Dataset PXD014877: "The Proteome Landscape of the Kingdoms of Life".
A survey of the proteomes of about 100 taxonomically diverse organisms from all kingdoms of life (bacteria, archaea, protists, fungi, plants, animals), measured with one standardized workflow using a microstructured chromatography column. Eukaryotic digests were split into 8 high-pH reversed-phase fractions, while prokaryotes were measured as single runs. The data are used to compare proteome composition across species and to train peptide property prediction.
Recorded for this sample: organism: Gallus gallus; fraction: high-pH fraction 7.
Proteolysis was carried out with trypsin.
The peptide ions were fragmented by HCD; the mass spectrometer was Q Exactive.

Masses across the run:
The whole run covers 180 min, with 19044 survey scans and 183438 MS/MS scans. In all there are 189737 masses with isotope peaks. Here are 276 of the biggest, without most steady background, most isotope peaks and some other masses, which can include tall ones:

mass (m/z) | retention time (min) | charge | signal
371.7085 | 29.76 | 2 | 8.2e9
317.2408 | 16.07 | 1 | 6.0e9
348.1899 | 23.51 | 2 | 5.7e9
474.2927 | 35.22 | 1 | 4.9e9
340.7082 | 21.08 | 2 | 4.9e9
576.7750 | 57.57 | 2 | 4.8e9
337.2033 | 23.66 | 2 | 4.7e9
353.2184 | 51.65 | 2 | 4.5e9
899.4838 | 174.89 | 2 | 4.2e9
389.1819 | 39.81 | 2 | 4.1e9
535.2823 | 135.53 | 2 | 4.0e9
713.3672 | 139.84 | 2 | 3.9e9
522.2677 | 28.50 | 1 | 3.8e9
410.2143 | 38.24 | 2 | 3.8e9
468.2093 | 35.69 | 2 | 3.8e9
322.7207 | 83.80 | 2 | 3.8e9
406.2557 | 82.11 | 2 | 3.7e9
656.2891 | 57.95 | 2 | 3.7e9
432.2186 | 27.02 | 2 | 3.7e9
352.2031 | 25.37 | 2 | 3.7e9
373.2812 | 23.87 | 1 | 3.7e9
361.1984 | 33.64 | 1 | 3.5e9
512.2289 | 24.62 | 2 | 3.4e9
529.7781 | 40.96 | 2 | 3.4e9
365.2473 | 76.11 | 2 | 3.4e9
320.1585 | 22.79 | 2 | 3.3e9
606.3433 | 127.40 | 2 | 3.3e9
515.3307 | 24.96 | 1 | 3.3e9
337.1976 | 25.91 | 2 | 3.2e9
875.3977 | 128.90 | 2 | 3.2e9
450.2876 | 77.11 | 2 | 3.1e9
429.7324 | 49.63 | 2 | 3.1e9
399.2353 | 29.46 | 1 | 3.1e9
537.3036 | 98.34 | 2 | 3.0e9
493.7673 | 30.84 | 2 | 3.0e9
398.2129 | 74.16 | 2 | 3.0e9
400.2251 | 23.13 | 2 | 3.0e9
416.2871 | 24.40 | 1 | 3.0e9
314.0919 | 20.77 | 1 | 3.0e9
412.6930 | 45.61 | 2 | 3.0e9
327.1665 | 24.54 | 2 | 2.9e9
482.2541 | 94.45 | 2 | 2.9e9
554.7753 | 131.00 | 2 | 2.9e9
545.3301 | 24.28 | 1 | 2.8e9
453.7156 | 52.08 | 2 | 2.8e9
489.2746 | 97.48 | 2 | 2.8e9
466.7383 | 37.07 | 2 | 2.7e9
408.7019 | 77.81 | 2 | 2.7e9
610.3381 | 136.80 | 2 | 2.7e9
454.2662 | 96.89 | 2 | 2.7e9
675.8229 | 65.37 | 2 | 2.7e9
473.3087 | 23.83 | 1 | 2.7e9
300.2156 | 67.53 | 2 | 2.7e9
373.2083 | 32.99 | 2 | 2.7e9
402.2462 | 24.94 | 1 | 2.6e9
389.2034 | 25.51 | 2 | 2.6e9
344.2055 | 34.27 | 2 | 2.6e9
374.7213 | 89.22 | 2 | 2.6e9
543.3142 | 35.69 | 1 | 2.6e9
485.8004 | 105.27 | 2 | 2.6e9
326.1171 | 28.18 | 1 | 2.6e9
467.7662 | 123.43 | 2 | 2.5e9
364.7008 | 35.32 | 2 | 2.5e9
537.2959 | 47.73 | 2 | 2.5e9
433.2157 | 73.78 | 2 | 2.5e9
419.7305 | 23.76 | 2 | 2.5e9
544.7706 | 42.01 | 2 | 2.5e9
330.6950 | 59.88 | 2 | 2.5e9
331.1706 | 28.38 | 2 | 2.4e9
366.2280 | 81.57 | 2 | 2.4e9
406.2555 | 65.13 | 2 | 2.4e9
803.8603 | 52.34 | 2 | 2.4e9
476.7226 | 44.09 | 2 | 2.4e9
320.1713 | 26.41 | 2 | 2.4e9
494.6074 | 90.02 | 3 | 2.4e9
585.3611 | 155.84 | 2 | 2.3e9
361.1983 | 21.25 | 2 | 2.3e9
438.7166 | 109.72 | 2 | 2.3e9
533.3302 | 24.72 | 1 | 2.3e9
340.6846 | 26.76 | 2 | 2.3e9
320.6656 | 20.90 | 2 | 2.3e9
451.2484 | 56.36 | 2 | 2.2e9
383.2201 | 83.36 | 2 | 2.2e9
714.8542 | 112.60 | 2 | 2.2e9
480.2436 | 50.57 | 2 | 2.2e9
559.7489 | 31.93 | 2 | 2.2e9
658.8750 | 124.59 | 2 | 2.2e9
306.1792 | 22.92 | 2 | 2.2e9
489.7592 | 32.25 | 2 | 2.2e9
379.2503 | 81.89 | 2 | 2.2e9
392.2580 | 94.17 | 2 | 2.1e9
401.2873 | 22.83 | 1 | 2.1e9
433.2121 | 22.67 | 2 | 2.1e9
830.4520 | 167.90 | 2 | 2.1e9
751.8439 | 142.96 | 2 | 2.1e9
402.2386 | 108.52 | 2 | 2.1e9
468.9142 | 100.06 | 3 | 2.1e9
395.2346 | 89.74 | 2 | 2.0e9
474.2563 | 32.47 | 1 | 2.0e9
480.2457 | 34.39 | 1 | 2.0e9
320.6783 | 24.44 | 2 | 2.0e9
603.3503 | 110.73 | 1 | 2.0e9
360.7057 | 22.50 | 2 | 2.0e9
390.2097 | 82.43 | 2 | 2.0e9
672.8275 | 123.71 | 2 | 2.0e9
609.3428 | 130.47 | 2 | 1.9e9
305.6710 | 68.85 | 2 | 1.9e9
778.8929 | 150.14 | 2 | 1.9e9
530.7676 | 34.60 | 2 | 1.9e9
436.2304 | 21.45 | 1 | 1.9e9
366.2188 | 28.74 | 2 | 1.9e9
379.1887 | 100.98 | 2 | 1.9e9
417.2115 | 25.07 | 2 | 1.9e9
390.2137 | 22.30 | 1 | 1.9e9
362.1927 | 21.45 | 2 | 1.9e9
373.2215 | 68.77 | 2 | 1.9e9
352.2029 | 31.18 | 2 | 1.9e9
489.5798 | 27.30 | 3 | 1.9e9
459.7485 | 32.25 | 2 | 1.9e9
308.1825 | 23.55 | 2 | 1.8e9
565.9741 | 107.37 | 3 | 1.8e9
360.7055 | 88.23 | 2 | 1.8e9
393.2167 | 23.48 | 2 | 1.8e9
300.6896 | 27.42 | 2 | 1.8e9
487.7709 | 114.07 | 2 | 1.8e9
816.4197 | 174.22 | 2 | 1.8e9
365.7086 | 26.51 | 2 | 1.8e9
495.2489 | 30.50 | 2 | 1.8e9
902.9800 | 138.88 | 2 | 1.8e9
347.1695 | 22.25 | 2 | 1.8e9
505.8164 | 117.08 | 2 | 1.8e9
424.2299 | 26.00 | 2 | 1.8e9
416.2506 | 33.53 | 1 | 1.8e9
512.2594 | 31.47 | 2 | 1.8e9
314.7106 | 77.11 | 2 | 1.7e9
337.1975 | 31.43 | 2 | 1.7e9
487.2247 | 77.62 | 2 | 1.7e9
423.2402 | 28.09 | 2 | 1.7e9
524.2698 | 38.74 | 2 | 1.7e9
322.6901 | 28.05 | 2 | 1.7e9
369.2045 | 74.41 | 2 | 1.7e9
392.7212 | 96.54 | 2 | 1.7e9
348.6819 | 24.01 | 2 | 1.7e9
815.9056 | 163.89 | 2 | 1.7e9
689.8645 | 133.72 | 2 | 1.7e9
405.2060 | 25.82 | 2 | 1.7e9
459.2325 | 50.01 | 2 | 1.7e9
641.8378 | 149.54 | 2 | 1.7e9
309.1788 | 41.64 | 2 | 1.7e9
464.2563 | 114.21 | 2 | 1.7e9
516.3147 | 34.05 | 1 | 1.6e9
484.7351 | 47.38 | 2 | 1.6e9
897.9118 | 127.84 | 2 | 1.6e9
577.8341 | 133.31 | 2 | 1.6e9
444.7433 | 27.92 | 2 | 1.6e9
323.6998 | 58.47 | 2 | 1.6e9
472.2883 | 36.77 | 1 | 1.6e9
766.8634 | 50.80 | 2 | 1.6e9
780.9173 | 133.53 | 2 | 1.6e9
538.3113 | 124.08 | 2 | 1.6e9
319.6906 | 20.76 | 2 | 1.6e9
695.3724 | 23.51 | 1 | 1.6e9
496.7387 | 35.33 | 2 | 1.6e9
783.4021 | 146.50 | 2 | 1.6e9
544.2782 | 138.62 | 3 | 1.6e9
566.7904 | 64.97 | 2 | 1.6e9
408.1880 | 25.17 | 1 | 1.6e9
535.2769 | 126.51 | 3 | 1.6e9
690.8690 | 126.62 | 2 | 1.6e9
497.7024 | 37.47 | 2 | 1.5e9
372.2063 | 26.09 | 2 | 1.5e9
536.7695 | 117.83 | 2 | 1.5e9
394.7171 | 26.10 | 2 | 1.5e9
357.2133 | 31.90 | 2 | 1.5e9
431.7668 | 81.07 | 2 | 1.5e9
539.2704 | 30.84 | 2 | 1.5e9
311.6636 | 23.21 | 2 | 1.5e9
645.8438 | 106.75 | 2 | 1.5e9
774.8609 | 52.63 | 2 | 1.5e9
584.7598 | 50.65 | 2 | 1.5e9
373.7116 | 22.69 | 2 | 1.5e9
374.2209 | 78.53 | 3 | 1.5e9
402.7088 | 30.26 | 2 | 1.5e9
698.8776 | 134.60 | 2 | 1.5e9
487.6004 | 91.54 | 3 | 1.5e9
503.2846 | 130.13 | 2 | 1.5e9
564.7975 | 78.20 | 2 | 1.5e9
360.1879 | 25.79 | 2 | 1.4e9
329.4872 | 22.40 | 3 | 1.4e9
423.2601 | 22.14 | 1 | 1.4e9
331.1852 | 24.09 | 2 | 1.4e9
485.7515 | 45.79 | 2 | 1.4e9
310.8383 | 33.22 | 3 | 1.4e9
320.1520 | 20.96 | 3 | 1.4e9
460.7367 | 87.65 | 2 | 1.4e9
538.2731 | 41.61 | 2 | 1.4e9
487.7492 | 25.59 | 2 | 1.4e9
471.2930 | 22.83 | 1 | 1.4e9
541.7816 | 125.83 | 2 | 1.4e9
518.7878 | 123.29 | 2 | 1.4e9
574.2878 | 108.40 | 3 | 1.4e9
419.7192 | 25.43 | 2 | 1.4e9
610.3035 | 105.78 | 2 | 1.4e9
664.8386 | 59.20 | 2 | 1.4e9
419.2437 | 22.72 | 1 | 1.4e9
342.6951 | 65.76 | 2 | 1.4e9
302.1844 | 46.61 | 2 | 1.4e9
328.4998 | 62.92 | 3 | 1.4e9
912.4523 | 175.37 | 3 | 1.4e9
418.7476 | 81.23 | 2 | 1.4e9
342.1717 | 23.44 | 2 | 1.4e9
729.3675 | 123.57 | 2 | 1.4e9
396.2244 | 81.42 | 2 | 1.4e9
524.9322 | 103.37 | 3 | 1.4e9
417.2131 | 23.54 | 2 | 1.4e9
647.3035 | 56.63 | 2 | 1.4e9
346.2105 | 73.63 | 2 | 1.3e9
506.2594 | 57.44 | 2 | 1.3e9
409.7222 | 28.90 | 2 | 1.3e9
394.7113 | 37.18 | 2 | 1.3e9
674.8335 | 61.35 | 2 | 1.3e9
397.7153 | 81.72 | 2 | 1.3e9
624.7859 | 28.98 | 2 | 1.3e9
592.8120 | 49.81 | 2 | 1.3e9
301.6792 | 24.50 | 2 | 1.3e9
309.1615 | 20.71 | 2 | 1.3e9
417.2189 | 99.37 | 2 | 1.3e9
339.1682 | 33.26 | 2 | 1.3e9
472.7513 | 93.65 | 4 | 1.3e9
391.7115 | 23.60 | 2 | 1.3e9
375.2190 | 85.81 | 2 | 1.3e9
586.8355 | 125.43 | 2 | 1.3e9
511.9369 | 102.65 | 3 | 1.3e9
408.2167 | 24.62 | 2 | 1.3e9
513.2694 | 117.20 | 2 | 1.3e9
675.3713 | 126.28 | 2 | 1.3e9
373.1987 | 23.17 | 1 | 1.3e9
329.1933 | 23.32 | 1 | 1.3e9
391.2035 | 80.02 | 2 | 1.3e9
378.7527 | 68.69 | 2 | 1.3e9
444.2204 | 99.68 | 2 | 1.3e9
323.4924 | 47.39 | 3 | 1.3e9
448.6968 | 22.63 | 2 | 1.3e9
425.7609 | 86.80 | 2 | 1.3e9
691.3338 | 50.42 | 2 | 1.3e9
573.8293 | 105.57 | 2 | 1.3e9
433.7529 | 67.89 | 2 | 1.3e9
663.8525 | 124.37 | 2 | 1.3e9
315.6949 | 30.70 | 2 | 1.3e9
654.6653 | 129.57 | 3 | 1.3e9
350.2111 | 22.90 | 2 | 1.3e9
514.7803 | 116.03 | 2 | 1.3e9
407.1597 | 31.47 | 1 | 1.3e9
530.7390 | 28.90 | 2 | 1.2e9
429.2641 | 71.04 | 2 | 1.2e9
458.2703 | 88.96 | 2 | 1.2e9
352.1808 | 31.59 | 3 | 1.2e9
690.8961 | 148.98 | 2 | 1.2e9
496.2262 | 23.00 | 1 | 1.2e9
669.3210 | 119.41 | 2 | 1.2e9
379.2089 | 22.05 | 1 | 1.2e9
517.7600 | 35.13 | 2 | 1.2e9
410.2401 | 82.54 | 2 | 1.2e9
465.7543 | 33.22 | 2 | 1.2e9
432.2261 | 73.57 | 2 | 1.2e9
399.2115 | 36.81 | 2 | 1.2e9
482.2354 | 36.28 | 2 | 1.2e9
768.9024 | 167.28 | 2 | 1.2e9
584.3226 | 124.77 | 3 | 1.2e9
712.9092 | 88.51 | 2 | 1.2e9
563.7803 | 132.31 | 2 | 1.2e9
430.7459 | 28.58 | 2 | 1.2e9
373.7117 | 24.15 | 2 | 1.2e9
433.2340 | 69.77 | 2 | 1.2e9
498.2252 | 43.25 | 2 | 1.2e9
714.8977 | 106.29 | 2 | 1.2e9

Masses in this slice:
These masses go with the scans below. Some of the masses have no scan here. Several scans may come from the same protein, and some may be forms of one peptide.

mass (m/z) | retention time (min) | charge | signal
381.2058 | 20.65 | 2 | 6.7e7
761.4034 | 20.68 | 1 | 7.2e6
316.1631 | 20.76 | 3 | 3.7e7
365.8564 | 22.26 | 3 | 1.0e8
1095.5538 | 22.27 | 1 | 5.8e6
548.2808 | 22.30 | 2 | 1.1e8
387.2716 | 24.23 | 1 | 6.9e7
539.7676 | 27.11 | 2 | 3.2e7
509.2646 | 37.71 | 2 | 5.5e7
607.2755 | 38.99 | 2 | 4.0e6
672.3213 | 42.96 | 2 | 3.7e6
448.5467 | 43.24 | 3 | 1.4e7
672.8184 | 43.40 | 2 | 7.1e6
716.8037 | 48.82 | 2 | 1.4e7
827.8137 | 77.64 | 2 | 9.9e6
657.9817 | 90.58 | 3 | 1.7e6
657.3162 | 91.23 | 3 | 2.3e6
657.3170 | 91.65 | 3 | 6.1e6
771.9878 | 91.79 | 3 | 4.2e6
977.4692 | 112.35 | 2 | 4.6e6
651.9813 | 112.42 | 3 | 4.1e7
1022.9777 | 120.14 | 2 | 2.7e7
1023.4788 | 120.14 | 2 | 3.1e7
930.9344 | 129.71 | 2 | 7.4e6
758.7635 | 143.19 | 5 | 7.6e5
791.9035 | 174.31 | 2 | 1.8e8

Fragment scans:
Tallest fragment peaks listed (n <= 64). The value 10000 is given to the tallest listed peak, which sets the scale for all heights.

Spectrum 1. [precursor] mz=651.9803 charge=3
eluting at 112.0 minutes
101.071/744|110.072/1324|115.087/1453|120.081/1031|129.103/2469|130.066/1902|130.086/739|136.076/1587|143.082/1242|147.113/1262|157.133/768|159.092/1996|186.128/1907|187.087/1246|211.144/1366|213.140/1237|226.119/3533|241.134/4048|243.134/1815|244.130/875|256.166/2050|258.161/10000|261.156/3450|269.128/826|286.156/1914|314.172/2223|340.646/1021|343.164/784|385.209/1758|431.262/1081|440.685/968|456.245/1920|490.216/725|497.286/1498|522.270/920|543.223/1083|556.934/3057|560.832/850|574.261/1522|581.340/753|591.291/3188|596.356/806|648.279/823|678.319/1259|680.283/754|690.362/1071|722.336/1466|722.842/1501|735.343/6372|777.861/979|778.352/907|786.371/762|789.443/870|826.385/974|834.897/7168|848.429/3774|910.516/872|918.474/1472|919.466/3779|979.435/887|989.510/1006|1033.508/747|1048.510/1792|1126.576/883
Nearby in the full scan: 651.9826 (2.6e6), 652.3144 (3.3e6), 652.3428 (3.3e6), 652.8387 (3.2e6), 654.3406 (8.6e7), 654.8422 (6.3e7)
ID: WVPQMADHAEVMQGINK
ID confidence: confident, 99%
Next best: -
From: Hydroxymethylglutaryl-CoA lyase, mitochondrial (HMGCL, P35915)
Identified fragments: imm(Q) (101.071), imm(H) (110.072), y1-H2O (129.103), y1-NH3 (130.086), y1 (147.113), imm(W) (159.092), y2-NH3 (244.130), a2 (258.161), y2 (261.156), b2 (286.156), y4 (431.262), internal PQMAD (543.223), y15^3 (556.934), internal PQMADH (680.283), y6 (690.362), y13^2 (722.336), y13^2+i (722.842), y14-NH3^2 (777.861), y14^2 (786.371), y15-NH3^2 (826.385), y15^2 (834.897), y8 (918.474), y9 (989.510), y10 (1126.576)

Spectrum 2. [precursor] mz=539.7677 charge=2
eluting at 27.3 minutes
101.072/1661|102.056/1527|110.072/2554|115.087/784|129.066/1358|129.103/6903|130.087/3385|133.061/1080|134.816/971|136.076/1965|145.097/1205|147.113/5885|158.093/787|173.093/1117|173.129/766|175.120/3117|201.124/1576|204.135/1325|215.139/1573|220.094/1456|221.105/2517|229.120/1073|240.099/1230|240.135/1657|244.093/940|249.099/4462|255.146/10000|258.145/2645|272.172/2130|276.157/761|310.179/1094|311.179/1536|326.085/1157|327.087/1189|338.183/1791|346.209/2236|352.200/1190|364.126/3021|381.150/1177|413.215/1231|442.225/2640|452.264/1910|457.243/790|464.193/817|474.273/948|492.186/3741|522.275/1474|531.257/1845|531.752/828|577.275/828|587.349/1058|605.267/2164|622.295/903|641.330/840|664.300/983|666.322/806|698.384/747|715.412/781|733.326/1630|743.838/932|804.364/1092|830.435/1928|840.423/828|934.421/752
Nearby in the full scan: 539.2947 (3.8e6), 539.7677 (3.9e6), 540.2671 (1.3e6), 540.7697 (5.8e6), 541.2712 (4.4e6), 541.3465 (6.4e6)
ID: [-17.0265]-QHDQLQAQK
ID confidence: confident, 99%
Next best: -
From: Nucleobindin 2 (NUCB2, A0A8V0ZSE1)
Identified fragments: imm(Q) (101.072), imm(H) (110.072), y1-H2O (129.103), y1-NH3 (130.087), y1 (147.113), a2 (221.105), b2 (249.099), y2-NH3 (258.145), y3 (346.209), b3 (364.126), internal HDQ (381.150), y4-NH3 (457.243), a4 (464.193), y4 (474.273), b4 (492.186), precursor-NH3^2 (531.257), a5 (577.275), y5 (587.349), b5 (605.267), y6-NH3 (698.384), y6 (715.412), b6 (733.326), b7 (804.364), y7 (830.435)

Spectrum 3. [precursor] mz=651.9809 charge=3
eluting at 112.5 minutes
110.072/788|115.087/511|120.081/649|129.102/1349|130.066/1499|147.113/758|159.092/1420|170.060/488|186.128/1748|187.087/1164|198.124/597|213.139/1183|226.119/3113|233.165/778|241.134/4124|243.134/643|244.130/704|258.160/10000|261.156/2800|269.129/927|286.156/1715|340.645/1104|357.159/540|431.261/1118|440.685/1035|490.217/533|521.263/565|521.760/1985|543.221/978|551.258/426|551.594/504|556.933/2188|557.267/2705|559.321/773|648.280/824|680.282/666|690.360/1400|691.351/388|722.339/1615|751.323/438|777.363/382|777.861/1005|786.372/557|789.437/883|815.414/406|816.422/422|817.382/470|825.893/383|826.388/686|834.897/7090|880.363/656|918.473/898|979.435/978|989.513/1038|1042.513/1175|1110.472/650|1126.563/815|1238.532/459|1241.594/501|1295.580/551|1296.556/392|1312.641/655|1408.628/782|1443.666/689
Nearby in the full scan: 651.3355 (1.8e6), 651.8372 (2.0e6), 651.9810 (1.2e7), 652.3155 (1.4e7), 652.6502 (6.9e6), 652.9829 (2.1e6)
The same precursor as scan 1. Shared peaks include that scan's y6, y8, y9, y10, y13^2, y14^2, y15^2 and y15^3.
ID: WVPQMADHAEVMQGINK
ID confidence: confident, 99%
Next best: -
From: Hydroxymethylglutaryl-CoA lyase, mitochondrial (HMGCL, P35915)
Identified fragments: imm(H) (110.072), y1-H2O (129.102), y1 (147.113), imm(W) (159.092), internal PQ-CO (198.124), internal PQ (226.119), y2-NH3 (244.130), a2 (258.160), y2 (261.156), b2 (286.156), internal PQM (357.159), y4 (431.261), internal PQMAD (543.221), y15^3 (556.933), y15^3+i (557.267), y5 (559.321), internal PQMADH (680.282), y6 (690.360), y13^2 (722.339), y14-H2O^2 (777.363), y14-NH3^2 (777.861), y14^2 (786.372), y7 (789.437), y15-H2O^2 (825.893), y15-NH3^2 (826.388), y15^2 (834.897), y8 (918.473), y9 (989.513), y10 (1126.563), y11 (1241.594), y12 (1312.641), y13 (1443.666)

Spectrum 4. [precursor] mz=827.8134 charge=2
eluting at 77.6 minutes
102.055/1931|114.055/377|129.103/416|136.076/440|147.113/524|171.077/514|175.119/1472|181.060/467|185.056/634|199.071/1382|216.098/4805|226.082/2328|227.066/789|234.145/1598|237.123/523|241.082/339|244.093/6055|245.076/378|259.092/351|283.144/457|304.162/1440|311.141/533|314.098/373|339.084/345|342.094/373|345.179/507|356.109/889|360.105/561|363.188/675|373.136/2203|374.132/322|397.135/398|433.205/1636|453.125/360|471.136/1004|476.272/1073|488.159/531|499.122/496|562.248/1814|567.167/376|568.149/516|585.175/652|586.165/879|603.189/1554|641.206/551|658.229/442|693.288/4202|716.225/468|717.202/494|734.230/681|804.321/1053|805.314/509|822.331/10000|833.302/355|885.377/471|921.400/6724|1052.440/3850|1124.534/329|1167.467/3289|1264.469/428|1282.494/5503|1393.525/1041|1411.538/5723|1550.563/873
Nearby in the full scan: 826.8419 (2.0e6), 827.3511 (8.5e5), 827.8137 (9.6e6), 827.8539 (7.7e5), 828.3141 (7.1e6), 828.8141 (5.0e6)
ID: NEEDDMVEMEEER
ID confidence: confident, 99%
Next best: -
From: Nucleobindin 2 (NUCB2, A0A8V0ZSE1)
Identified fragments: imm(E) (102.055), y1 (175.119), a2 (216.098), b2-H2O (226.082), b2-NH3 (227.066), internal EE-H2O (241.082), b2 (244.093), internal ED (245.076), internal EE (259.092), y2 (304.162), internal EDD-H2O (342.094), b3-NH3 (356.109), internal EDD (360.105), b3 (373.136), y3 (433.205), b4-NH3 (471.136), b4 (488.159), y4 (562.248), b5-H2O (585.175), b5-NH3 (586.165), b5 (603.189), y5 (693.288), b6-H2O (716.225), b6-NH3 (717.202), b6 (734.230), y6-H2O (804.321), y6 (822.331), b7 (833.302), y7 (921.400), y8 (1052.440), y9 (1167.467), y10 (1282.494), y11-H2O (1393.525), y11 (1411.538)

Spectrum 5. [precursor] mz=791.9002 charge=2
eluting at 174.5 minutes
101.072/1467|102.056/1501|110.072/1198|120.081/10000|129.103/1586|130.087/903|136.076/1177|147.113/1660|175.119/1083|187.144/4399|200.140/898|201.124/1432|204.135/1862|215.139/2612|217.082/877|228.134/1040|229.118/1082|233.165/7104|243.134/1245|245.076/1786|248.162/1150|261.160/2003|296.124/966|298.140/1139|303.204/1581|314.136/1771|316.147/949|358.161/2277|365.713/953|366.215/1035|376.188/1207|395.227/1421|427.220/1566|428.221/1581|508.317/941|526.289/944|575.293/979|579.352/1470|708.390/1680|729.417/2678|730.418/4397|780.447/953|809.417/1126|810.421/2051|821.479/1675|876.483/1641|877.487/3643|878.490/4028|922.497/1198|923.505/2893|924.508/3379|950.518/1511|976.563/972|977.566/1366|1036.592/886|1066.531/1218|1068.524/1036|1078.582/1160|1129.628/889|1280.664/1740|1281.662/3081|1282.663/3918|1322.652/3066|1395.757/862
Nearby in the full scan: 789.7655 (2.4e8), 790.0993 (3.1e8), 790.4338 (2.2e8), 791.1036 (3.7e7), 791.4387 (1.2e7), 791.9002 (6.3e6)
ID: FLDEQELEALFTK
ID confidence: confident, 99%
Next best: -
From: Nucleobindin 2 (NUCB2, A0A8V0ZSE1)
Identified fragments: imm(Q) (101.072), imm(E) (102.056), imm(F) (120.081), y1-H2O (129.103), y1-NH3 (130.087), y1 (147.113), a2 (233.165), y2 (248.162), b2 (261.160), internal LDE (358.161), b3 (376.188), y3 (395.227), y4 (508.317), y5 (579.352), y6 (708.390), y7 (821.479), y8 (950.518), y9 (1078.582), y11 (1322.652)

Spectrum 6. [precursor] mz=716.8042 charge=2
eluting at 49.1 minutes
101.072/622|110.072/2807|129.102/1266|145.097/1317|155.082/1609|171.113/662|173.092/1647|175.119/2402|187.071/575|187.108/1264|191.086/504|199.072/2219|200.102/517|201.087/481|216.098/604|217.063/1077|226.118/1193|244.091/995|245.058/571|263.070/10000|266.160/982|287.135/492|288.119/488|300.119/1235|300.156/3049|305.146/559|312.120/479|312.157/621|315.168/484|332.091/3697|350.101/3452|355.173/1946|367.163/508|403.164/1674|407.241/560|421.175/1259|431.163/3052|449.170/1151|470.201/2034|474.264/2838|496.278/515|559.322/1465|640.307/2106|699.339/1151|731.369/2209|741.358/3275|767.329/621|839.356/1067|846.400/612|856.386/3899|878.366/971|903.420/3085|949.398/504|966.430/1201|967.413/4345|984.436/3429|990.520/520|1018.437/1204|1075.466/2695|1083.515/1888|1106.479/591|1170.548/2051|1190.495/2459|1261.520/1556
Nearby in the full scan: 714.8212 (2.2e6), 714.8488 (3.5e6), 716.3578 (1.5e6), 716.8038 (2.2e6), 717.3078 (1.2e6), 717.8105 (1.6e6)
ID: M[+15.9949]DSVQDTGIDHQA
ID confidence: confident, 99%
Next best: -
From: Nucleobindin 2 (NUCB2, A0A8V0ZSE1)
Identified fragments: imm(Q) (101.072), imm(H) (110.072), internal GI (171.113), internal SV (187.108), b2-CH4SO (199.072), y2-H2O (200.102), y2-NH3 (201.087), internal QD-CO (216.098), internal QD (244.091), b2-H2O (245.058), b2 (263.070), internal SVQ (315.168), b3-H2O (332.091), b3 (350.101), y3 (355.173), a4 (421.175), b4-H2O (431.163), b4 (449.170), y4 (470.201), y6 (640.307), y7 (741.358), y8-NH3 (839.356), y8 (856.386), y9-H2O (966.430), y9-NH3 (967.413), y9 (984.436), y10 (1083.515), y11 (1170.548)

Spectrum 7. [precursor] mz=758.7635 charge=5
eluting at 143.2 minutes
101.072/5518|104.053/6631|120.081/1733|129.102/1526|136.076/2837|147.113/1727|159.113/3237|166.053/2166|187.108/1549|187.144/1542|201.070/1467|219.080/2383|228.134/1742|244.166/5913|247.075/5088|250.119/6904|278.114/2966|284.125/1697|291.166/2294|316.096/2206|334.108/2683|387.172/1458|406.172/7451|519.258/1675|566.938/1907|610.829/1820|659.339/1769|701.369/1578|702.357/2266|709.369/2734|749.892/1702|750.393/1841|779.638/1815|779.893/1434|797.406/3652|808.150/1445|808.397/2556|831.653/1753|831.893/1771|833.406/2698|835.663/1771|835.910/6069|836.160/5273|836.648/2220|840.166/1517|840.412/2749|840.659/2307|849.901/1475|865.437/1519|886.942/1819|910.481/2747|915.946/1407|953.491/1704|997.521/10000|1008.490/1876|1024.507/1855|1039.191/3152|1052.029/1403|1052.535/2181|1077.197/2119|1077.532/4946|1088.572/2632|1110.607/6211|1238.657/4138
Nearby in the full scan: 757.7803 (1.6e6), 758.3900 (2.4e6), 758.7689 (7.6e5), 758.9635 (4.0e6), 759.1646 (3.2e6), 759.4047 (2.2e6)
ID: MDSVQDTGIDHQALLK[+57.0215]QFEHLNHQNPDTFEPK
ID confidence: unlikely, 10%
Next best: MDSVQDTGIDHQALLKQFEHLNH[+57.0215]QNPDTFEPK - unlikely, 5%; MDSVQDTGIDHQALLKQFEH[+57.0215]LNHQNPDTFEPK - unlikely, 5%; MDSVQDTGIDH[+57.0215]QALLKQFEHLNHQNPDTFEPK - unlikely, 5%; other - likely, 75%
The fragments leave the site open.
From: Nucleobindin 2 (NUCB2, A0A8V0ZSE1), if the peptide is right
Identified fragments under the best match: imm(Q) (101.072), imm(M) (104.053), imm(F) (120.081), y1-H2O (129.102), y1 (147.113), y3^2 (187.108), a2 (219.080), y2 (244.166), b2 (247.075), b3-H2O (316.096), b3 (334.108), y7 (833.406), y27^3 (1077.197), y27^3+i (1077.532)

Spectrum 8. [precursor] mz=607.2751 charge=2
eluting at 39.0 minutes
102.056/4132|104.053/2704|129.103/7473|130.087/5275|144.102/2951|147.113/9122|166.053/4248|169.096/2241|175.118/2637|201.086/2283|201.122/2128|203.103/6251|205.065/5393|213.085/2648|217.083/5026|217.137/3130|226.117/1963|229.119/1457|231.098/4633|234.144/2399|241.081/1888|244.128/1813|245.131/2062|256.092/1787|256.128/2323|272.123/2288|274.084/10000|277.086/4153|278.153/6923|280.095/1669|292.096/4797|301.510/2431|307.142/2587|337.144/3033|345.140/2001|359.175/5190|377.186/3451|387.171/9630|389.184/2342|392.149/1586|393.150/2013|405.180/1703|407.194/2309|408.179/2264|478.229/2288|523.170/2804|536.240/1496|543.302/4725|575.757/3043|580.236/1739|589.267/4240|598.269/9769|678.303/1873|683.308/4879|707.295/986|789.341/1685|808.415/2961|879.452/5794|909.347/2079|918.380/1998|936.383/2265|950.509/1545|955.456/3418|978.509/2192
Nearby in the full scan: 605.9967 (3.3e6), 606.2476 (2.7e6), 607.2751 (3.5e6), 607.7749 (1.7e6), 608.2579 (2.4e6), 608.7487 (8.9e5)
ID: EESK[+57.0215]FEEMK
ID confidence: likely, 75%
Next best: other - unlikely, 25%
From: Nucleobindin 2 (NUCB2, A0A8V0ZSE1), if the peptide is right
Identified fragments: a1 (102.056), imm(M) (104.053), y1-H2O (129.103), y1-NH3 (130.087), y1 (147.113), a2 (231.098), b2-H2O (241.081), y2 (278.153), y3-H2O (389.184), y3 (407.194), y7^2 (478.229), y4 (536.240), precursor-H2O^2 (598.269), b5 (678.303), y5 (683.308), b6-H2O (789.341), b7-H2O (918.380), b7 (936.383), y7 (955.456)

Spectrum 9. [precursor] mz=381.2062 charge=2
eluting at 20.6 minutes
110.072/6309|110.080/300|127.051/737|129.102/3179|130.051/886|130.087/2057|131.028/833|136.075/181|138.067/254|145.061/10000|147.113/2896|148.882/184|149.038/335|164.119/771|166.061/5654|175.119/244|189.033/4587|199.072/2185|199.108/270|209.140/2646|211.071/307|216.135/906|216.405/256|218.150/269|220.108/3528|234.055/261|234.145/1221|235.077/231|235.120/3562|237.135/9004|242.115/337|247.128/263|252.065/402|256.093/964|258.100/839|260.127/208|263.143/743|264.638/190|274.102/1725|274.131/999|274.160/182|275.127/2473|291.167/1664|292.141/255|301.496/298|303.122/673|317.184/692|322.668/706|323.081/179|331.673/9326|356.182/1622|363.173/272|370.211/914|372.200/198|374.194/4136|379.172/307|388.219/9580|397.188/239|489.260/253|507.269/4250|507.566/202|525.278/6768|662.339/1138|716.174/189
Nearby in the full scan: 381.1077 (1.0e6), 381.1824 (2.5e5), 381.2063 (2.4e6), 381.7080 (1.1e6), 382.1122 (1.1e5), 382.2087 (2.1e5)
ID: VHHPGSK
ID confidence: confident, 99%
Next best: -
From: Nucleobindin 2 (NUCB2, A0A8V0ZSE1)
Identified fragments: imm(H) (110.072), internal GS-H2O (127.051), y1-H2O (129.102), y1-NH3 (130.087), internal GS (145.061), y1 (147.113), a2 (209.140), y2-H2O (216.135), y2 (234.145), internal HP (235.120), b2 (237.135), internal PGS (242.115), internal HH-CO (247.128), y5^2 (263.143), b5^2 (264.638), internal HH (275.127), y3 (291.167), internal HPG (292.141), y6-H2O^2 (322.668), y6^2 (331.673), b3-H2O (356.182), y4-H2O (370.211), precursor-H2O^2 (372.200), b3 (374.194), internal HPGS (379.172), y4 (388.219), y5-H2O (507.269), y5 (525.278), y6 (662.339)

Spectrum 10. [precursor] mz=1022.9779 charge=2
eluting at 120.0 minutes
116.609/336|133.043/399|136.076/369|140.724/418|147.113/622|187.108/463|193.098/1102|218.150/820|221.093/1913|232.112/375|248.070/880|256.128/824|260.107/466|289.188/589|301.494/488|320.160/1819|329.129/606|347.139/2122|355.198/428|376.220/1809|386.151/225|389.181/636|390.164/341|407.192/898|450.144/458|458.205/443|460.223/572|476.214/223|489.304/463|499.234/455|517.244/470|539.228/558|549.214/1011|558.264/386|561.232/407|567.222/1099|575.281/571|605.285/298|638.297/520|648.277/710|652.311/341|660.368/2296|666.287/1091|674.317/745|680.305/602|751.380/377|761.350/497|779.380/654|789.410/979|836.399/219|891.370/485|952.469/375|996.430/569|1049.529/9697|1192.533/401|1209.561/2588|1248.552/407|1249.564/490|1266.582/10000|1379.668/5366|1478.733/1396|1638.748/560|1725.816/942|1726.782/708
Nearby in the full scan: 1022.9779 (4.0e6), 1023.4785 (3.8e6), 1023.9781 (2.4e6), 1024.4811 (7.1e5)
ID: GYVSC[+57.0215]VLGC[+57.0215]PYEGNISAAK
ID confidence: confident, 99%
Next best: -
From: Hydroxymethylglutaryl-CoA lyase, mitochondrial (HMGCL, P35915)
Identified fragments: imm(C(cam)) (133.043), imm(Y) (136.076), y1 (147.113), internal VS (187.108), a2 (193.098), y2 (218.150), b2 (221.093), internal C[+57.0215]V-CO (232.112), internal SC[+57.0215] (248.070), internal C[+57.0215]V (260.107), y3 (289.188), b3 (320.160), internal VSC[+57.0215]-H2O (329.129), internal VSC[+57.0215] (347.139), y4 (376.220), b4-H2O (389.181), internal PYE (390.164), b4 (407.192), internal SC[+57.0215]VL (460.223), y5 (489.304), a5 (539.228), b5-H2O (549.214), internal PYEGN (561.232), b5 (567.222), y11^2 (605.285), a6 (638.297), b6-H2O (648.277), y7 (660.368), b6 (666.287), internal PYEGNI (674.317), a7 (751.380), b7 (779.380), y8 (789.410), b8 (836.399), y9 (952.469), b9 (996.430), y10 (1049.529), y11-NH3 (1192.533), y11 (1209.561), y12-NH3 (1249.564), y12 (1266.582), y13 (1379.668), y14 (1478.733)

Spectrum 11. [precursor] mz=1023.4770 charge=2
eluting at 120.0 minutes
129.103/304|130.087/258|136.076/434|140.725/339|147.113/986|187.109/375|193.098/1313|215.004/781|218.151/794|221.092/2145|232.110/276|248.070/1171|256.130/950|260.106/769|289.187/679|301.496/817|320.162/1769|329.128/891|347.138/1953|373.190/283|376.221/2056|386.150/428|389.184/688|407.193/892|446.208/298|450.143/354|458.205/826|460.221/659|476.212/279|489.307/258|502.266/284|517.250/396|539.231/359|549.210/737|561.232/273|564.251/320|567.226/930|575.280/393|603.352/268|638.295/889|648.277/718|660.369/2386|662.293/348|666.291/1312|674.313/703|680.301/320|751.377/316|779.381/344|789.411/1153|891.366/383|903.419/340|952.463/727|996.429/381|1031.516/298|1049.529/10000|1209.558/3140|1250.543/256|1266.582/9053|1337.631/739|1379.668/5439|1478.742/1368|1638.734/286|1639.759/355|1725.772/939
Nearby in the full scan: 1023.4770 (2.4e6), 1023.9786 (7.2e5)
ID: GYVSC[+57.0215]VLGC[+57.0215]PYEGNISAAK as its M+1 isotope
ID confidence: confident, 99%
Next best: -
From: Hydroxymethylglutaryl-CoA lyase, mitochondrial (HMGCL, P35915)
Identified fragments: y1-H2O (129.103), y1-NH3 (130.087), imm(Y) (136.076), y1 (147.113), internal VS (187.109), a2 (193.098), y2 (218.151), b2 (221.092), internal C[+57.0215]V-CO (232.110), internal SC[+57.0215] (248.070), internal C[+57.0215]V (260.106), y3 (289.187), b3 (320.162), internal VSC[+57.0215]-H2O (329.128), internal VSC[+57.0215] (347.138), internal C[+57.0215]VL (373.190), y4 (376.221), b4-H2O (389.184), b4 (407.193), internal VSC[+57.0215]V (446.208), internal SC[+57.0215]VL (460.221), y5 (489.307), a5 (539.231), b5-H2O (549.210), internal PYEGN (561.232), b5 (567.226), y6 (603.352), a6 (638.295), b6-H2O (648.277), y7 (660.369), b6 (666.291), internal PYEGNI (674.313), a7 (751.377), b7 (779.381), y8 (789.411), y9 (952.463), b9 (996.429), y10-H2O (1031.516), y10 (1049.529), y11 (1209.558), y12 (1266.582), y13 (1379.668), y14 (1478.742), y16 (1725.772)

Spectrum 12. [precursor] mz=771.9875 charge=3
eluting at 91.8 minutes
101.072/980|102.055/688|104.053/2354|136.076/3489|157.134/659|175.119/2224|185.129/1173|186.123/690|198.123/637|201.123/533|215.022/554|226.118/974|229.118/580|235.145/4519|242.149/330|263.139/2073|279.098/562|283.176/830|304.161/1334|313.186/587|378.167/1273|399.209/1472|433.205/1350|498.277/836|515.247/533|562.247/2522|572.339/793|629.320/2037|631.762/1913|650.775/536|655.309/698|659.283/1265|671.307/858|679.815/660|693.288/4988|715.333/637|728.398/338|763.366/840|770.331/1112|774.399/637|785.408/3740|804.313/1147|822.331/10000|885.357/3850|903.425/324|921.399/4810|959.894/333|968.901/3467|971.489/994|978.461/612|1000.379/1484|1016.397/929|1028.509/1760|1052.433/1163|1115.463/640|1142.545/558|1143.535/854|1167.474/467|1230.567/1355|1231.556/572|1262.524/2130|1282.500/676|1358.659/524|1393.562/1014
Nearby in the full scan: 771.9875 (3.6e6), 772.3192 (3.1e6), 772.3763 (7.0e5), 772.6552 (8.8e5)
Against scan 4, this peptide measures about 659.33 Da heavier. The peaks in common include scan 4's y3, y4, y5, y6, y7, y8, y9 and y10. Moved by the same mass: that scan's b2 to 903.425 (b7 here), b5 to 1262.524 (b10 here), b6 to 1393.562 (b11 here).
ID: VYDPK[+57.0215]NEEDDMVEMEEER
ID confidence: possible, 60%
Next best: VYDPKNE[+57.0215]EDDMVEMEEER - unlikely, 5%; other - unlikely, 35%
The fragments leave the site open.
From: Nucleobindin 2 (NUCB2, A0A8V0ZSE1), if the peptide is right
Identified fragments under the best match: imm(E) (102.055), imm(M) (104.053), imm(Y) (136.076), y1 (175.119), internal VE-CO (201.123), internal VE (229.118), a2 (235.145), b2 (263.139), internal YD (279.098), internal PK[+57.0215] (283.176), y2 (304.161), b3 (378.167), y3 (433.205), y4 (562.247), b10^2 (631.762), internal PK[+57.0215]NEE (655.309), y5 (693.288), internal PK[+57.0215]NEED (770.331), y6-H2O (804.313), y6 (822.331), b7 (903.425), y7 (921.399), y15-H2O^2 (959.894), y15^2 (968.901), y8 (1052.433), y9 (1167.474), b10 (1262.524), y10 (1282.500), b11 (1393.562)

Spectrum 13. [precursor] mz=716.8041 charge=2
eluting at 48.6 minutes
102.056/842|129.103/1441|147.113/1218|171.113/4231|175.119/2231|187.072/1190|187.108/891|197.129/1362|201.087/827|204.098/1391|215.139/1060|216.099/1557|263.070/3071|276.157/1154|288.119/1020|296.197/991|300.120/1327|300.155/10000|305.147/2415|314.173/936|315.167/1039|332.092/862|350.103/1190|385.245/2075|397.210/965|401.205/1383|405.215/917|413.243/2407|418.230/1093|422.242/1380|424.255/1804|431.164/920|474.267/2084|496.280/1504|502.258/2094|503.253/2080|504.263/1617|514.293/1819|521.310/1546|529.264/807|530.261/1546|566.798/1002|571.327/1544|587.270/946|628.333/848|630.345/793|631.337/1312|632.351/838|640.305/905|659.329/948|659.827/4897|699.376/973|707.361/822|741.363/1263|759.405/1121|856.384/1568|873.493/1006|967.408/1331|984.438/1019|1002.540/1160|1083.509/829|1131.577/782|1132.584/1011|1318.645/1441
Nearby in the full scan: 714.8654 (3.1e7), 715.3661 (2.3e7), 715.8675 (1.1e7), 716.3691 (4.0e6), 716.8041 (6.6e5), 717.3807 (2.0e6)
The same precursor as scan 6. Recurring here: that scan's b2, b3, y6, y7, y8, y9 and y10.
ID: M[+15.9949]DSVQDTGIDHQA
ID confidence: probable, 90%
Next best: -
From: Nucleobindin 2 (NUCB2, A0A8V0ZSE1)
Identified fragments: y2-NH3 (201.087), b2 (263.070), b3-H2O (332.092), b3 (350.103), b4-H2O (431.164), y6 (640.305), y7 (741.363), y8 (856.384), y9-NH3 (967.408), y9 (984.438), y10 (1083.509)

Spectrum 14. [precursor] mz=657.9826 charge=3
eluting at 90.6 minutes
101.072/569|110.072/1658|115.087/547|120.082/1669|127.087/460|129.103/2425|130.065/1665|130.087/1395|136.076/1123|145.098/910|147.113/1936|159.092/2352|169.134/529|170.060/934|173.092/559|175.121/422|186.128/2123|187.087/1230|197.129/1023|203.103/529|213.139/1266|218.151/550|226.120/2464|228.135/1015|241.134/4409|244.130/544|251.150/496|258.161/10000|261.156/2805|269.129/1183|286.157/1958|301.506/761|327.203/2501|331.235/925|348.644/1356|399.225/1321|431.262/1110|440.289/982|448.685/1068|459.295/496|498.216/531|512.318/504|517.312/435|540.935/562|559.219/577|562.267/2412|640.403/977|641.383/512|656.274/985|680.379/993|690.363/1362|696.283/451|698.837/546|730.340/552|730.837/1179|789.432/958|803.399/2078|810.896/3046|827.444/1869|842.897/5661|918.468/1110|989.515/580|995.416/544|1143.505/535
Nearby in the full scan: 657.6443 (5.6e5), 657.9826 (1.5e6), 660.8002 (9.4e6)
ID: WVPQM[+15.9949]ADHAEVMQGINK as its M+2 isotope
ID confidence: confident, 99%
Next best: -
From: Hydroxymethylglutaryl-CoA lyase, mitochondrial (HMGCL, P35915)
Identified fragments: imm(Q) (101.072), imm(H) (110.072), y1-H2O (129.103), y1-NH3 (130.087), y1 (147.113), imm(W) (159.092), y2-NH3 (244.130), a2 (258.161), y2 (261.156), b2 (286.157), y4 (431.262), internal PQM[+15.9949]AD (559.219), y15^3 (562.267), y6 (690.363), internal PQM[+15.9949]ADH (696.283), y13^2 (730.340), y13^2+i (730.837), y7 (789.432), y15-CH4SO^2 (810.896), y15^2 (842.897), y8 (918.468), y9 (989.515)

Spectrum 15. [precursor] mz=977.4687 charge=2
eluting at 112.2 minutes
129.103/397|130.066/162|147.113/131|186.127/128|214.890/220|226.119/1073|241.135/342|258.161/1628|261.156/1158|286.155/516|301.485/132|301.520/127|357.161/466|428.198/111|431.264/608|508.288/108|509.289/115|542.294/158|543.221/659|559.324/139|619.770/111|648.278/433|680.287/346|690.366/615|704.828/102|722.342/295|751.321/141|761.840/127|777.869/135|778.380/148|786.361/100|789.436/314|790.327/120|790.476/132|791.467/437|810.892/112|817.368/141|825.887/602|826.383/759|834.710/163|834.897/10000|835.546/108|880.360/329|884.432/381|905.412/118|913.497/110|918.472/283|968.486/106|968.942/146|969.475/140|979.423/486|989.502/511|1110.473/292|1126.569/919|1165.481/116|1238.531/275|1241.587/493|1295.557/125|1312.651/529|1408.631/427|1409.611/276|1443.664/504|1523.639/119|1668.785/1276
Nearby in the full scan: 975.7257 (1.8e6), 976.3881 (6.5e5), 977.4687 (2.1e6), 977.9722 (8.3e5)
The same neutral mass as scan 3, in a different charge state and at about the same time. Recurring here: that scan's y9, y10, y11, y12, y13, y13^2, y14^2 and y15^2.
ID: WVPQMADHAEVMQGINK
ID confidence: confident, 99%
Next best: -
From: Hydroxymethylglutaryl-CoA lyase, mitochondrial (HMGCL, P35915)
Identified fragments: y1-H2O (129.103), y1 (147.113), internal PQ (226.119), a2 (258.161), y2 (261.156), b2 (286.155), internal PQM (357.161), internal PQMA (428.198), y4 (431.264), y5-NH3 (542.294), internal PQMAD (543.221), y5 (559.324), internal PQMADH (680.287), y6 (690.366), y13^2 (722.342), y14-NH3^2 (777.869), y14^2 (786.361), y7 (789.436), y15-H2O^2 (825.887), y15-NH3^2 (826.383), y15^2 (834.897), y16^2 (884.432), y8 (918.472), precursor-NH3^2 (968.942), y9 (989.502), y10 (1126.569), y11 (1241.587), y12 (1312.651), y13 (1443.664), y15 (1668.785)

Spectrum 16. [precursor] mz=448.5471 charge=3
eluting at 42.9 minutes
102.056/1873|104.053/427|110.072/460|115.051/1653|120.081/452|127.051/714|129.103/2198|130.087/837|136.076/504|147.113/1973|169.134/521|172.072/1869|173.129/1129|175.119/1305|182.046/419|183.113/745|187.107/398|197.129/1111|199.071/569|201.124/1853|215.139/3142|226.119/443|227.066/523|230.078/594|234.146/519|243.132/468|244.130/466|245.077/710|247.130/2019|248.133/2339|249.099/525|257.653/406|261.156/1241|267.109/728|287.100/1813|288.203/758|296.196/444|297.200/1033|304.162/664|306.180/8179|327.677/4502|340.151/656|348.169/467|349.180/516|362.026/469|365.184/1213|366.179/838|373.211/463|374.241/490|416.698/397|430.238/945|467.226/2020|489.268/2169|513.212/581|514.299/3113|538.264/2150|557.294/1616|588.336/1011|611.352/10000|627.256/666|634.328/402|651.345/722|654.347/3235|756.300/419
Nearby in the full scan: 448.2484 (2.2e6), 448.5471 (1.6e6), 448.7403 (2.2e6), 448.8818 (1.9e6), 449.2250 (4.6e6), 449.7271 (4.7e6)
ID: EHVM[+15.9949]NEVDINK
ID confidence: confident, 99%
Next best: -
From: Nucleobindin 2 (NUCB2, A0A8V0ZSE1)
Identified fragments: a1 (102.056), imm(M) (104.053), imm(H) (110.072), y1-H2O (129.103), y1-NH3 (130.087), y1 (147.113), y2-NH3 (244.130), b2-H2O (249.099), y2 (261.156), b2 (267.109), b3-H2O (348.169), b3 (366.179), y3 (374.241), y4 (489.268), b4 (513.212), y5 (588.336), b5 (627.256), b6 (756.300)

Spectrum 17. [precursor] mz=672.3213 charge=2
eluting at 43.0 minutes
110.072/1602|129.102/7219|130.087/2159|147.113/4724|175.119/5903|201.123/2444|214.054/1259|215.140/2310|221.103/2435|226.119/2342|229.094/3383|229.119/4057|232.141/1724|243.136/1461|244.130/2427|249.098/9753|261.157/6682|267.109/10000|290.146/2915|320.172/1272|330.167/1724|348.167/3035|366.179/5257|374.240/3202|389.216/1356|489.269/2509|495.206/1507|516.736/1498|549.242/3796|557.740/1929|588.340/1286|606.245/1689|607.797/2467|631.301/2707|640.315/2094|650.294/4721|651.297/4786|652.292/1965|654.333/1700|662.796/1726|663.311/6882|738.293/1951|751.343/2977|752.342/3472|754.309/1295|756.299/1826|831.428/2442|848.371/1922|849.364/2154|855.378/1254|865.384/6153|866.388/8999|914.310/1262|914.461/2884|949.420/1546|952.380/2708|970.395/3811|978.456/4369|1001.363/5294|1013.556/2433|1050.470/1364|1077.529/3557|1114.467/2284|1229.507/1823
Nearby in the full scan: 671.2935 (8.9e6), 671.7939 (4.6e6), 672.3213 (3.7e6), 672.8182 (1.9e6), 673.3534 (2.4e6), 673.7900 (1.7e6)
Same neutral mass as scan 16, at another charge and at about the same time. Shared peaks include that scan's b2, b3, b6, y1, y2, y3, y4 and y5.
ID: EHVM[+15.9949]NEVDINK
ID confidence: probable, 90%
Next best: -
From: Nucleobindin 2 (NUCB2, A0A8V0ZSE1)
Identified fragments: imm(H) (110.072), y1-H2O (129.102), y1-NH3 (130.087), y1 (147.113), internal EV-CO (201.123), internal EV (229.119), y2-NH3 (244.130), b2-H2O (249.098), y2 (261.157), b2 (267.109), b3-H2O (348.167), b3 (366.179), y3 (374.240), y4 (489.269), b4-H2O (495.206), y5 (588.340), y10^2 (607.797), precursor-CH4SO^2 (640.315), precursor-H2O^2 (663.311), b6-H2O (738.293), b6 (756.299), y7 (831.428), b7 (855.378), y8-CH4SO (914.461), b8-H2O (952.380), b8 (970.395), y8 (978.456), y9 (1077.529)

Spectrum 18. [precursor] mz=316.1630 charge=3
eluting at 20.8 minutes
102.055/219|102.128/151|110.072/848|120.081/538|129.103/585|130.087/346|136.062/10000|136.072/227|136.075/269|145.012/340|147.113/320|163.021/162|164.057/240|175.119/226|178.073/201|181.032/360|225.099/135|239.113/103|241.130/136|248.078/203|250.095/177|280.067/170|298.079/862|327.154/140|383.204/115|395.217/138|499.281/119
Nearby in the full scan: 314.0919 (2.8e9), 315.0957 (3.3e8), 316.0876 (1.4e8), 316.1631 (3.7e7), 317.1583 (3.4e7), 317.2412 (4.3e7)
ID: TRHEEFK
ID confidence: probable, 90%
Next best: -
From: Nucleobindin 2 (NUCB2, A0A8V0ZSE1)
Identified fragments: imm(E) (102.055), imm(H) (110.072), imm(F) (120.081), y1-H2O (129.103), y1-NH3 (130.087), y1 (147.113), b2-NH3 (241.130), b5^2 (327.154), b3 (395.217)

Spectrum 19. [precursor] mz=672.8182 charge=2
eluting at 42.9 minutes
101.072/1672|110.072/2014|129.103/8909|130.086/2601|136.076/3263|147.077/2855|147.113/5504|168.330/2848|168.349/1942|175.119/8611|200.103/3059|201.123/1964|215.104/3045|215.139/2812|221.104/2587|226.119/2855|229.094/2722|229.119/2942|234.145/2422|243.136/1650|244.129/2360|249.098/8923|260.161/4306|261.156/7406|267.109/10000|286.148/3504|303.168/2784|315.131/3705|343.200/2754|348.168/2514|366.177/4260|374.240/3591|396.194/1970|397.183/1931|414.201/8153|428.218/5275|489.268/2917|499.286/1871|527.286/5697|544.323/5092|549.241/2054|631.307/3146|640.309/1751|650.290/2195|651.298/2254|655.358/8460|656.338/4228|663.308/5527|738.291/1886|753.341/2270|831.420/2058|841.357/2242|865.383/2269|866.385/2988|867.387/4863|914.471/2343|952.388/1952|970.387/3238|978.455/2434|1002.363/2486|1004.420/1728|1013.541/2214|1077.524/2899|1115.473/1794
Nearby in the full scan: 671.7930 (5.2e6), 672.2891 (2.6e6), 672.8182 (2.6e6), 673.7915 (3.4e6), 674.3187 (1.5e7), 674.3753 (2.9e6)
ID: EHVM[+15.9949]NEVDINK as its M+1 isotope
ID confidence: confident, 99%
Next best: -
From: Nucleobindin 2 (NUCB2, A0A8V0ZSE1)
Identified fragments: imm(H) (110.072), y1-H2O (129.103), y1-NH3 (130.086), y1 (147.113), y2-NH3 (244.129), b2-H2O (249.098), y2 (261.156), b2 (267.109), b3-H2O (348.168), b3 (366.177), y3 (374.240), y4 (489.268), precursor-H2O^2 (663.308), b6-H2O (738.291), y7 (831.420), b8-H2O (952.388), b8 (970.387), y8 (978.455), y9 (1077.524)

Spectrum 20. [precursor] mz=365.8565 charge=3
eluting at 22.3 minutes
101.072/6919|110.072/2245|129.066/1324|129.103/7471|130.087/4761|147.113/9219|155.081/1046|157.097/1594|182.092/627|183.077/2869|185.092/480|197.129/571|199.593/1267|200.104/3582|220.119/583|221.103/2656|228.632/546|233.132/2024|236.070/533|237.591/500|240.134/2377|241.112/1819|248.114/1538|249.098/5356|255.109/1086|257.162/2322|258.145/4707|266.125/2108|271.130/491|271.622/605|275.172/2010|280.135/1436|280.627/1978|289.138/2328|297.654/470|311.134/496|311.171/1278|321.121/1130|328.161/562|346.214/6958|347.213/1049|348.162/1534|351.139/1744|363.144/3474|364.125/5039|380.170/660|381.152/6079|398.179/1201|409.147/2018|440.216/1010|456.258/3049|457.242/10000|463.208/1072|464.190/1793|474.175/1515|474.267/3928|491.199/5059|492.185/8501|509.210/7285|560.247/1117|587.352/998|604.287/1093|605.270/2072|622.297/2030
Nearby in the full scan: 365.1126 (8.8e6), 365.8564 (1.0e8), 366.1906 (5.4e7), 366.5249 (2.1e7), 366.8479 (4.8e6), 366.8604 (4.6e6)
Against scan 2, the neutral mass is about 17.03 Da heavier. The peaks in common include that scan's y1, y4 and y5. Moved by the same mass: that scan's b2 to 266.125, b3 to 381.152, b4 to 509.210, b5 to 622.297.
ID: QHDQLQAQK
ID confidence: confident, 99%
Next best: -
From: Nucleobindin 2 (NUCB2, A0A8V0ZSE1)
Identified fragments: a1 (101.072), imm(H) (110.072), y1-H2O (129.103), y1-NH3 (130.087), y1 (147.113), internal QA (200.104), b2-H2O (248.114), b2-NH3 (249.098), b4^2 (255.109), y2-H2O (257.162), y2-NH3 (258.145), b2 (266.125), y2 (275.172), internal QAQ (328.161), b3-H2O (363.144), b3-NH3 (364.125), b3 (381.152), y4-H2O (456.258), y4-NH3 (457.242), y4 (474.267), b4-H2O (491.199), b4-NH3 (492.185), b4 (509.210), y5 (587.352), b5-H2O (604.287), b5-NH3 (605.270), b5 (622.297)

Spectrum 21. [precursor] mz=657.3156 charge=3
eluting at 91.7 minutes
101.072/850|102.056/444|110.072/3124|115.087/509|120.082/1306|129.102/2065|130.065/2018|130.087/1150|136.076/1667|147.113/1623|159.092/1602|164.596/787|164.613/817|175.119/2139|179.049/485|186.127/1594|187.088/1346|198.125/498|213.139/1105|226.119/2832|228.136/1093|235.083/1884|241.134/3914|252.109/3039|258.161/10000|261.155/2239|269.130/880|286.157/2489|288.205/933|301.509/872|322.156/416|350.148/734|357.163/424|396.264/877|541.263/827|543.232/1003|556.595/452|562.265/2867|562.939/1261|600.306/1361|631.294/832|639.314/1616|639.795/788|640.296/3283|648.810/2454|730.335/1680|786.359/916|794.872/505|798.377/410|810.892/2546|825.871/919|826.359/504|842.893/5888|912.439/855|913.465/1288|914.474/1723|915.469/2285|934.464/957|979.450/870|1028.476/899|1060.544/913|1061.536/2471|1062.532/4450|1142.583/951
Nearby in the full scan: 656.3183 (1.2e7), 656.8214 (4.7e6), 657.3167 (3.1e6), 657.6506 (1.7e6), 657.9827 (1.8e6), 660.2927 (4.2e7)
Relative to scan 15, the neutral mass is about 16.00 Da heavier. Shared peaks include that scan's b2, y1 and y2. Moved by the same mass, divided by the ion's charge: that scan's y8 to 934.464, y13^2 to 730.335, y15^2 to 842.893.
ID: WVPQMADHAEVM[+15.9949]QGINK
ID confidence: probable, 85%
Next best: other - unlikely, 15%
From: Hydroxymethylglutaryl-CoA lyase, mitochondrial (HMGCL, P35915)
Identified fragments: imm(Q) (101.072), imm(E) (102.056), imm(H) (110.072), y1-H2O (129.102), y1-NH3 (130.087), y1 (147.113), imm(W) (159.092), a2 (258.161), y2 (261.155), b2 (286.157), y15^3 (562.265), y13^2 (730.335), y15-CH4SO^2 (810.892), y15^2 (842.893), y8 (934.464)

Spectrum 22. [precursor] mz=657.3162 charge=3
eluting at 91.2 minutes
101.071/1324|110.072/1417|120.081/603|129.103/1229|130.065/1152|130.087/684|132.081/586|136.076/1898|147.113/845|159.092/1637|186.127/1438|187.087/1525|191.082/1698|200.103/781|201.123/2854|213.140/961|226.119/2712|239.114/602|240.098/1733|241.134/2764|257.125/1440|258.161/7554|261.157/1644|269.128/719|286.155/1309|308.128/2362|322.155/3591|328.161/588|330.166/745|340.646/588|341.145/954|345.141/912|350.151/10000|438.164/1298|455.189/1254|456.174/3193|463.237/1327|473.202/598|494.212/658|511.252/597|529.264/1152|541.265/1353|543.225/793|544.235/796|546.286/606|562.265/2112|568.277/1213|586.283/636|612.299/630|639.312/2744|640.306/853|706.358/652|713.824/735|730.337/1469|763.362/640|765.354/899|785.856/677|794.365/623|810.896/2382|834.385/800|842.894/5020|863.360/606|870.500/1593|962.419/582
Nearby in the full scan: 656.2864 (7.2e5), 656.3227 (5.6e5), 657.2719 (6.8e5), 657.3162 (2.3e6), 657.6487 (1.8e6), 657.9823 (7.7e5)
The same precursor as scan 21. Recurring here: scan 21's b2, y1, y2, y13^2, y15^2 and y15^3.
ID: WVPQMADHAEVM[+15.9949]QGINK
ID confidence: probable, 85%
Next best: other - unlikely, 15%
From: Hydroxymethylglutaryl-CoA lyase, mitochondrial (HMGCL, P35915)
Identified fragments: imm(Q) (101.071), imm(H) (110.072), y1-H2O (129.103), y1-NH3 (130.087), y1 (147.113), imm(W) (159.092), a2 (258.161), y2 (261.157), b2 (286.155), internal PQMAD (543.225), y15^3 (562.265), y6 (706.358), y13^2 (730.337), y14-NH3^2 (785.856), y14^2 (794.365), y15-CH4SO^2 (810.896), y15-NH3^2 (834.385), y15^2 (842.894)

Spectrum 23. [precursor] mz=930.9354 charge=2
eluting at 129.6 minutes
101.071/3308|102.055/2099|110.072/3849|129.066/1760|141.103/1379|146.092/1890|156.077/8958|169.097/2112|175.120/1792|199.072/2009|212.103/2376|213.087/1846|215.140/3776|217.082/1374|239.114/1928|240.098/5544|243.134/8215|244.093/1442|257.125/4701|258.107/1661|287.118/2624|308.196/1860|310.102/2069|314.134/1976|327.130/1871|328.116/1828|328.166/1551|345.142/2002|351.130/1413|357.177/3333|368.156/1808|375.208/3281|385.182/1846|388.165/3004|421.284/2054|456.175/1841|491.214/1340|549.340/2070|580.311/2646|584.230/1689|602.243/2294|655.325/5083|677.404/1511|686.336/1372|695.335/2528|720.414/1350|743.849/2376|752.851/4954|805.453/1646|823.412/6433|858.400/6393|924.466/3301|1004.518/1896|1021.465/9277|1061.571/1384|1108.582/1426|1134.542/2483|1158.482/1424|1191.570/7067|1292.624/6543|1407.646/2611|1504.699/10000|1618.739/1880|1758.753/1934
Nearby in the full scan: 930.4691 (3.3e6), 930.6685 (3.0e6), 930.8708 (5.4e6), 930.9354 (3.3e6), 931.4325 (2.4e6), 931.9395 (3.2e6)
ID: IENPDTGLYYDEYLR
ID confidence: confident, 99%
Next best: -
From: Nucleobindin 2 (NUCB2, A0A8V0ZSE1)
Identified fragments: imm(E) (102.055), y1 (175.120), a2 (215.140), b2 (243.134), internal PDT (314.134), internal NPD (327.130), b3 (357.177), internal ENPD (456.175), y4 (580.311), y5 (695.335), y12-H2O^2 (743.849), y12^2 (752.851), y6 (858.400), y7 (1021.465), y8 (1134.542), y9 (1191.570), y10 (1292.624), y11 (1407.646), y12 (1504.699), y13 (1618.739)

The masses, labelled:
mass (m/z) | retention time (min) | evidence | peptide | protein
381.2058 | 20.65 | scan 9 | VHHPGSK | NUCB2
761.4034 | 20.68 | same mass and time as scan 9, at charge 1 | VHHPGSK | NUCB2
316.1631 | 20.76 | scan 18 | TRHEEFK | NUCB2
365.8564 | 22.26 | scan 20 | QHDQLQAQK | NUCB2
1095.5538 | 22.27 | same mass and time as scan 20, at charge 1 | QHDQLQAQK | NUCB2
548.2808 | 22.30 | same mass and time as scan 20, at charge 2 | QHDQLQAQK | NUCB2
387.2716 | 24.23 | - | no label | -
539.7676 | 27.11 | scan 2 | [-17.0265]-QHDQLQAQK | NUCB2
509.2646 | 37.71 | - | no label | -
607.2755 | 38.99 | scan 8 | EESK[+57.0215]FEEMK (uncertain) | NUCB2, if the peptide is right
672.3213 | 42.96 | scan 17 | EHVM[+15.9949]NEVDINK | NUCB2
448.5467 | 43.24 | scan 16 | EHVM[+15.9949]NEVDINK | NUCB2
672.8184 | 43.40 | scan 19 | EHVM[+15.9949]NEVDINK as its M+1 isotope | NUCB2
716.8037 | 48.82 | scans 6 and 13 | M[+15.9949]DSVQDTGIDHQA | NUCB2
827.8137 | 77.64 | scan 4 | NEEDDMVEMEEER | NUCB2
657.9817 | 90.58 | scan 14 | WVPQM[+15.9949]ADHAEVMQGINK as its M+2 isotope | HMGCL
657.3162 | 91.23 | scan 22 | WVPQMADHAEVM[+15.9949]QGINK | HMGCL
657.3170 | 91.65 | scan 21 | WVPQMADHAEVM[+15.9949]QGINK | HMGCL
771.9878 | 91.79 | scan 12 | VYDPK[+57.0215]NEEDDMVEMEEER (uncertain) | NUCB2, if the peptide is right
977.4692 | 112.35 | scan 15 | WVPQMADHAEVMQGINK | HMGCL
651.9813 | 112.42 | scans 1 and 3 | WVPQMADHAEVMQGINK | HMGCL
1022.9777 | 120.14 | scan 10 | GYVSC[+57.0215]VLGC[+57.0215]PYEGNISAAK | HMGCL
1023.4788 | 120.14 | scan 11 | GYVSC[+57.0215]VLGC[+57.0215]PYEGNISAAK as its M+1 isotope | HMGCL
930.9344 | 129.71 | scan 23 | IENPDTGLYYDEYLR | NUCB2
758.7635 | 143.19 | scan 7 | MDSVQDTGIDHQALLK[+57.0215]QFEHLNHQNPDTFEPK (only a guess) | NUCB2, if the peptide is right
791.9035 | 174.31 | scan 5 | FLDEQELEALFTK | NUCB2

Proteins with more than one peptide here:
- Scans 1, 3, 10, 11, 14, 15, 21 and 22: 2 peptides of Hydroxymethylglutaryl-CoA lyase, mitochondrial (HMGCL, P35915). These scans cover residues 54-70 and 139-157 of its 298 residues.
- Scans 2, 4, 5, 6, 9, 13, 16, 17, 18, 19, 20 and 23: 8 peptides of Nucleobindin 2 (NUCB2, A0A8V0ZSE1). These scans cover residues 48-62, 125-137, 175-181, 223-229, 263-275, 285-297, 302-312 and 381-389 of its 458 residues. Scans 7, 8 and 12 may belong here too.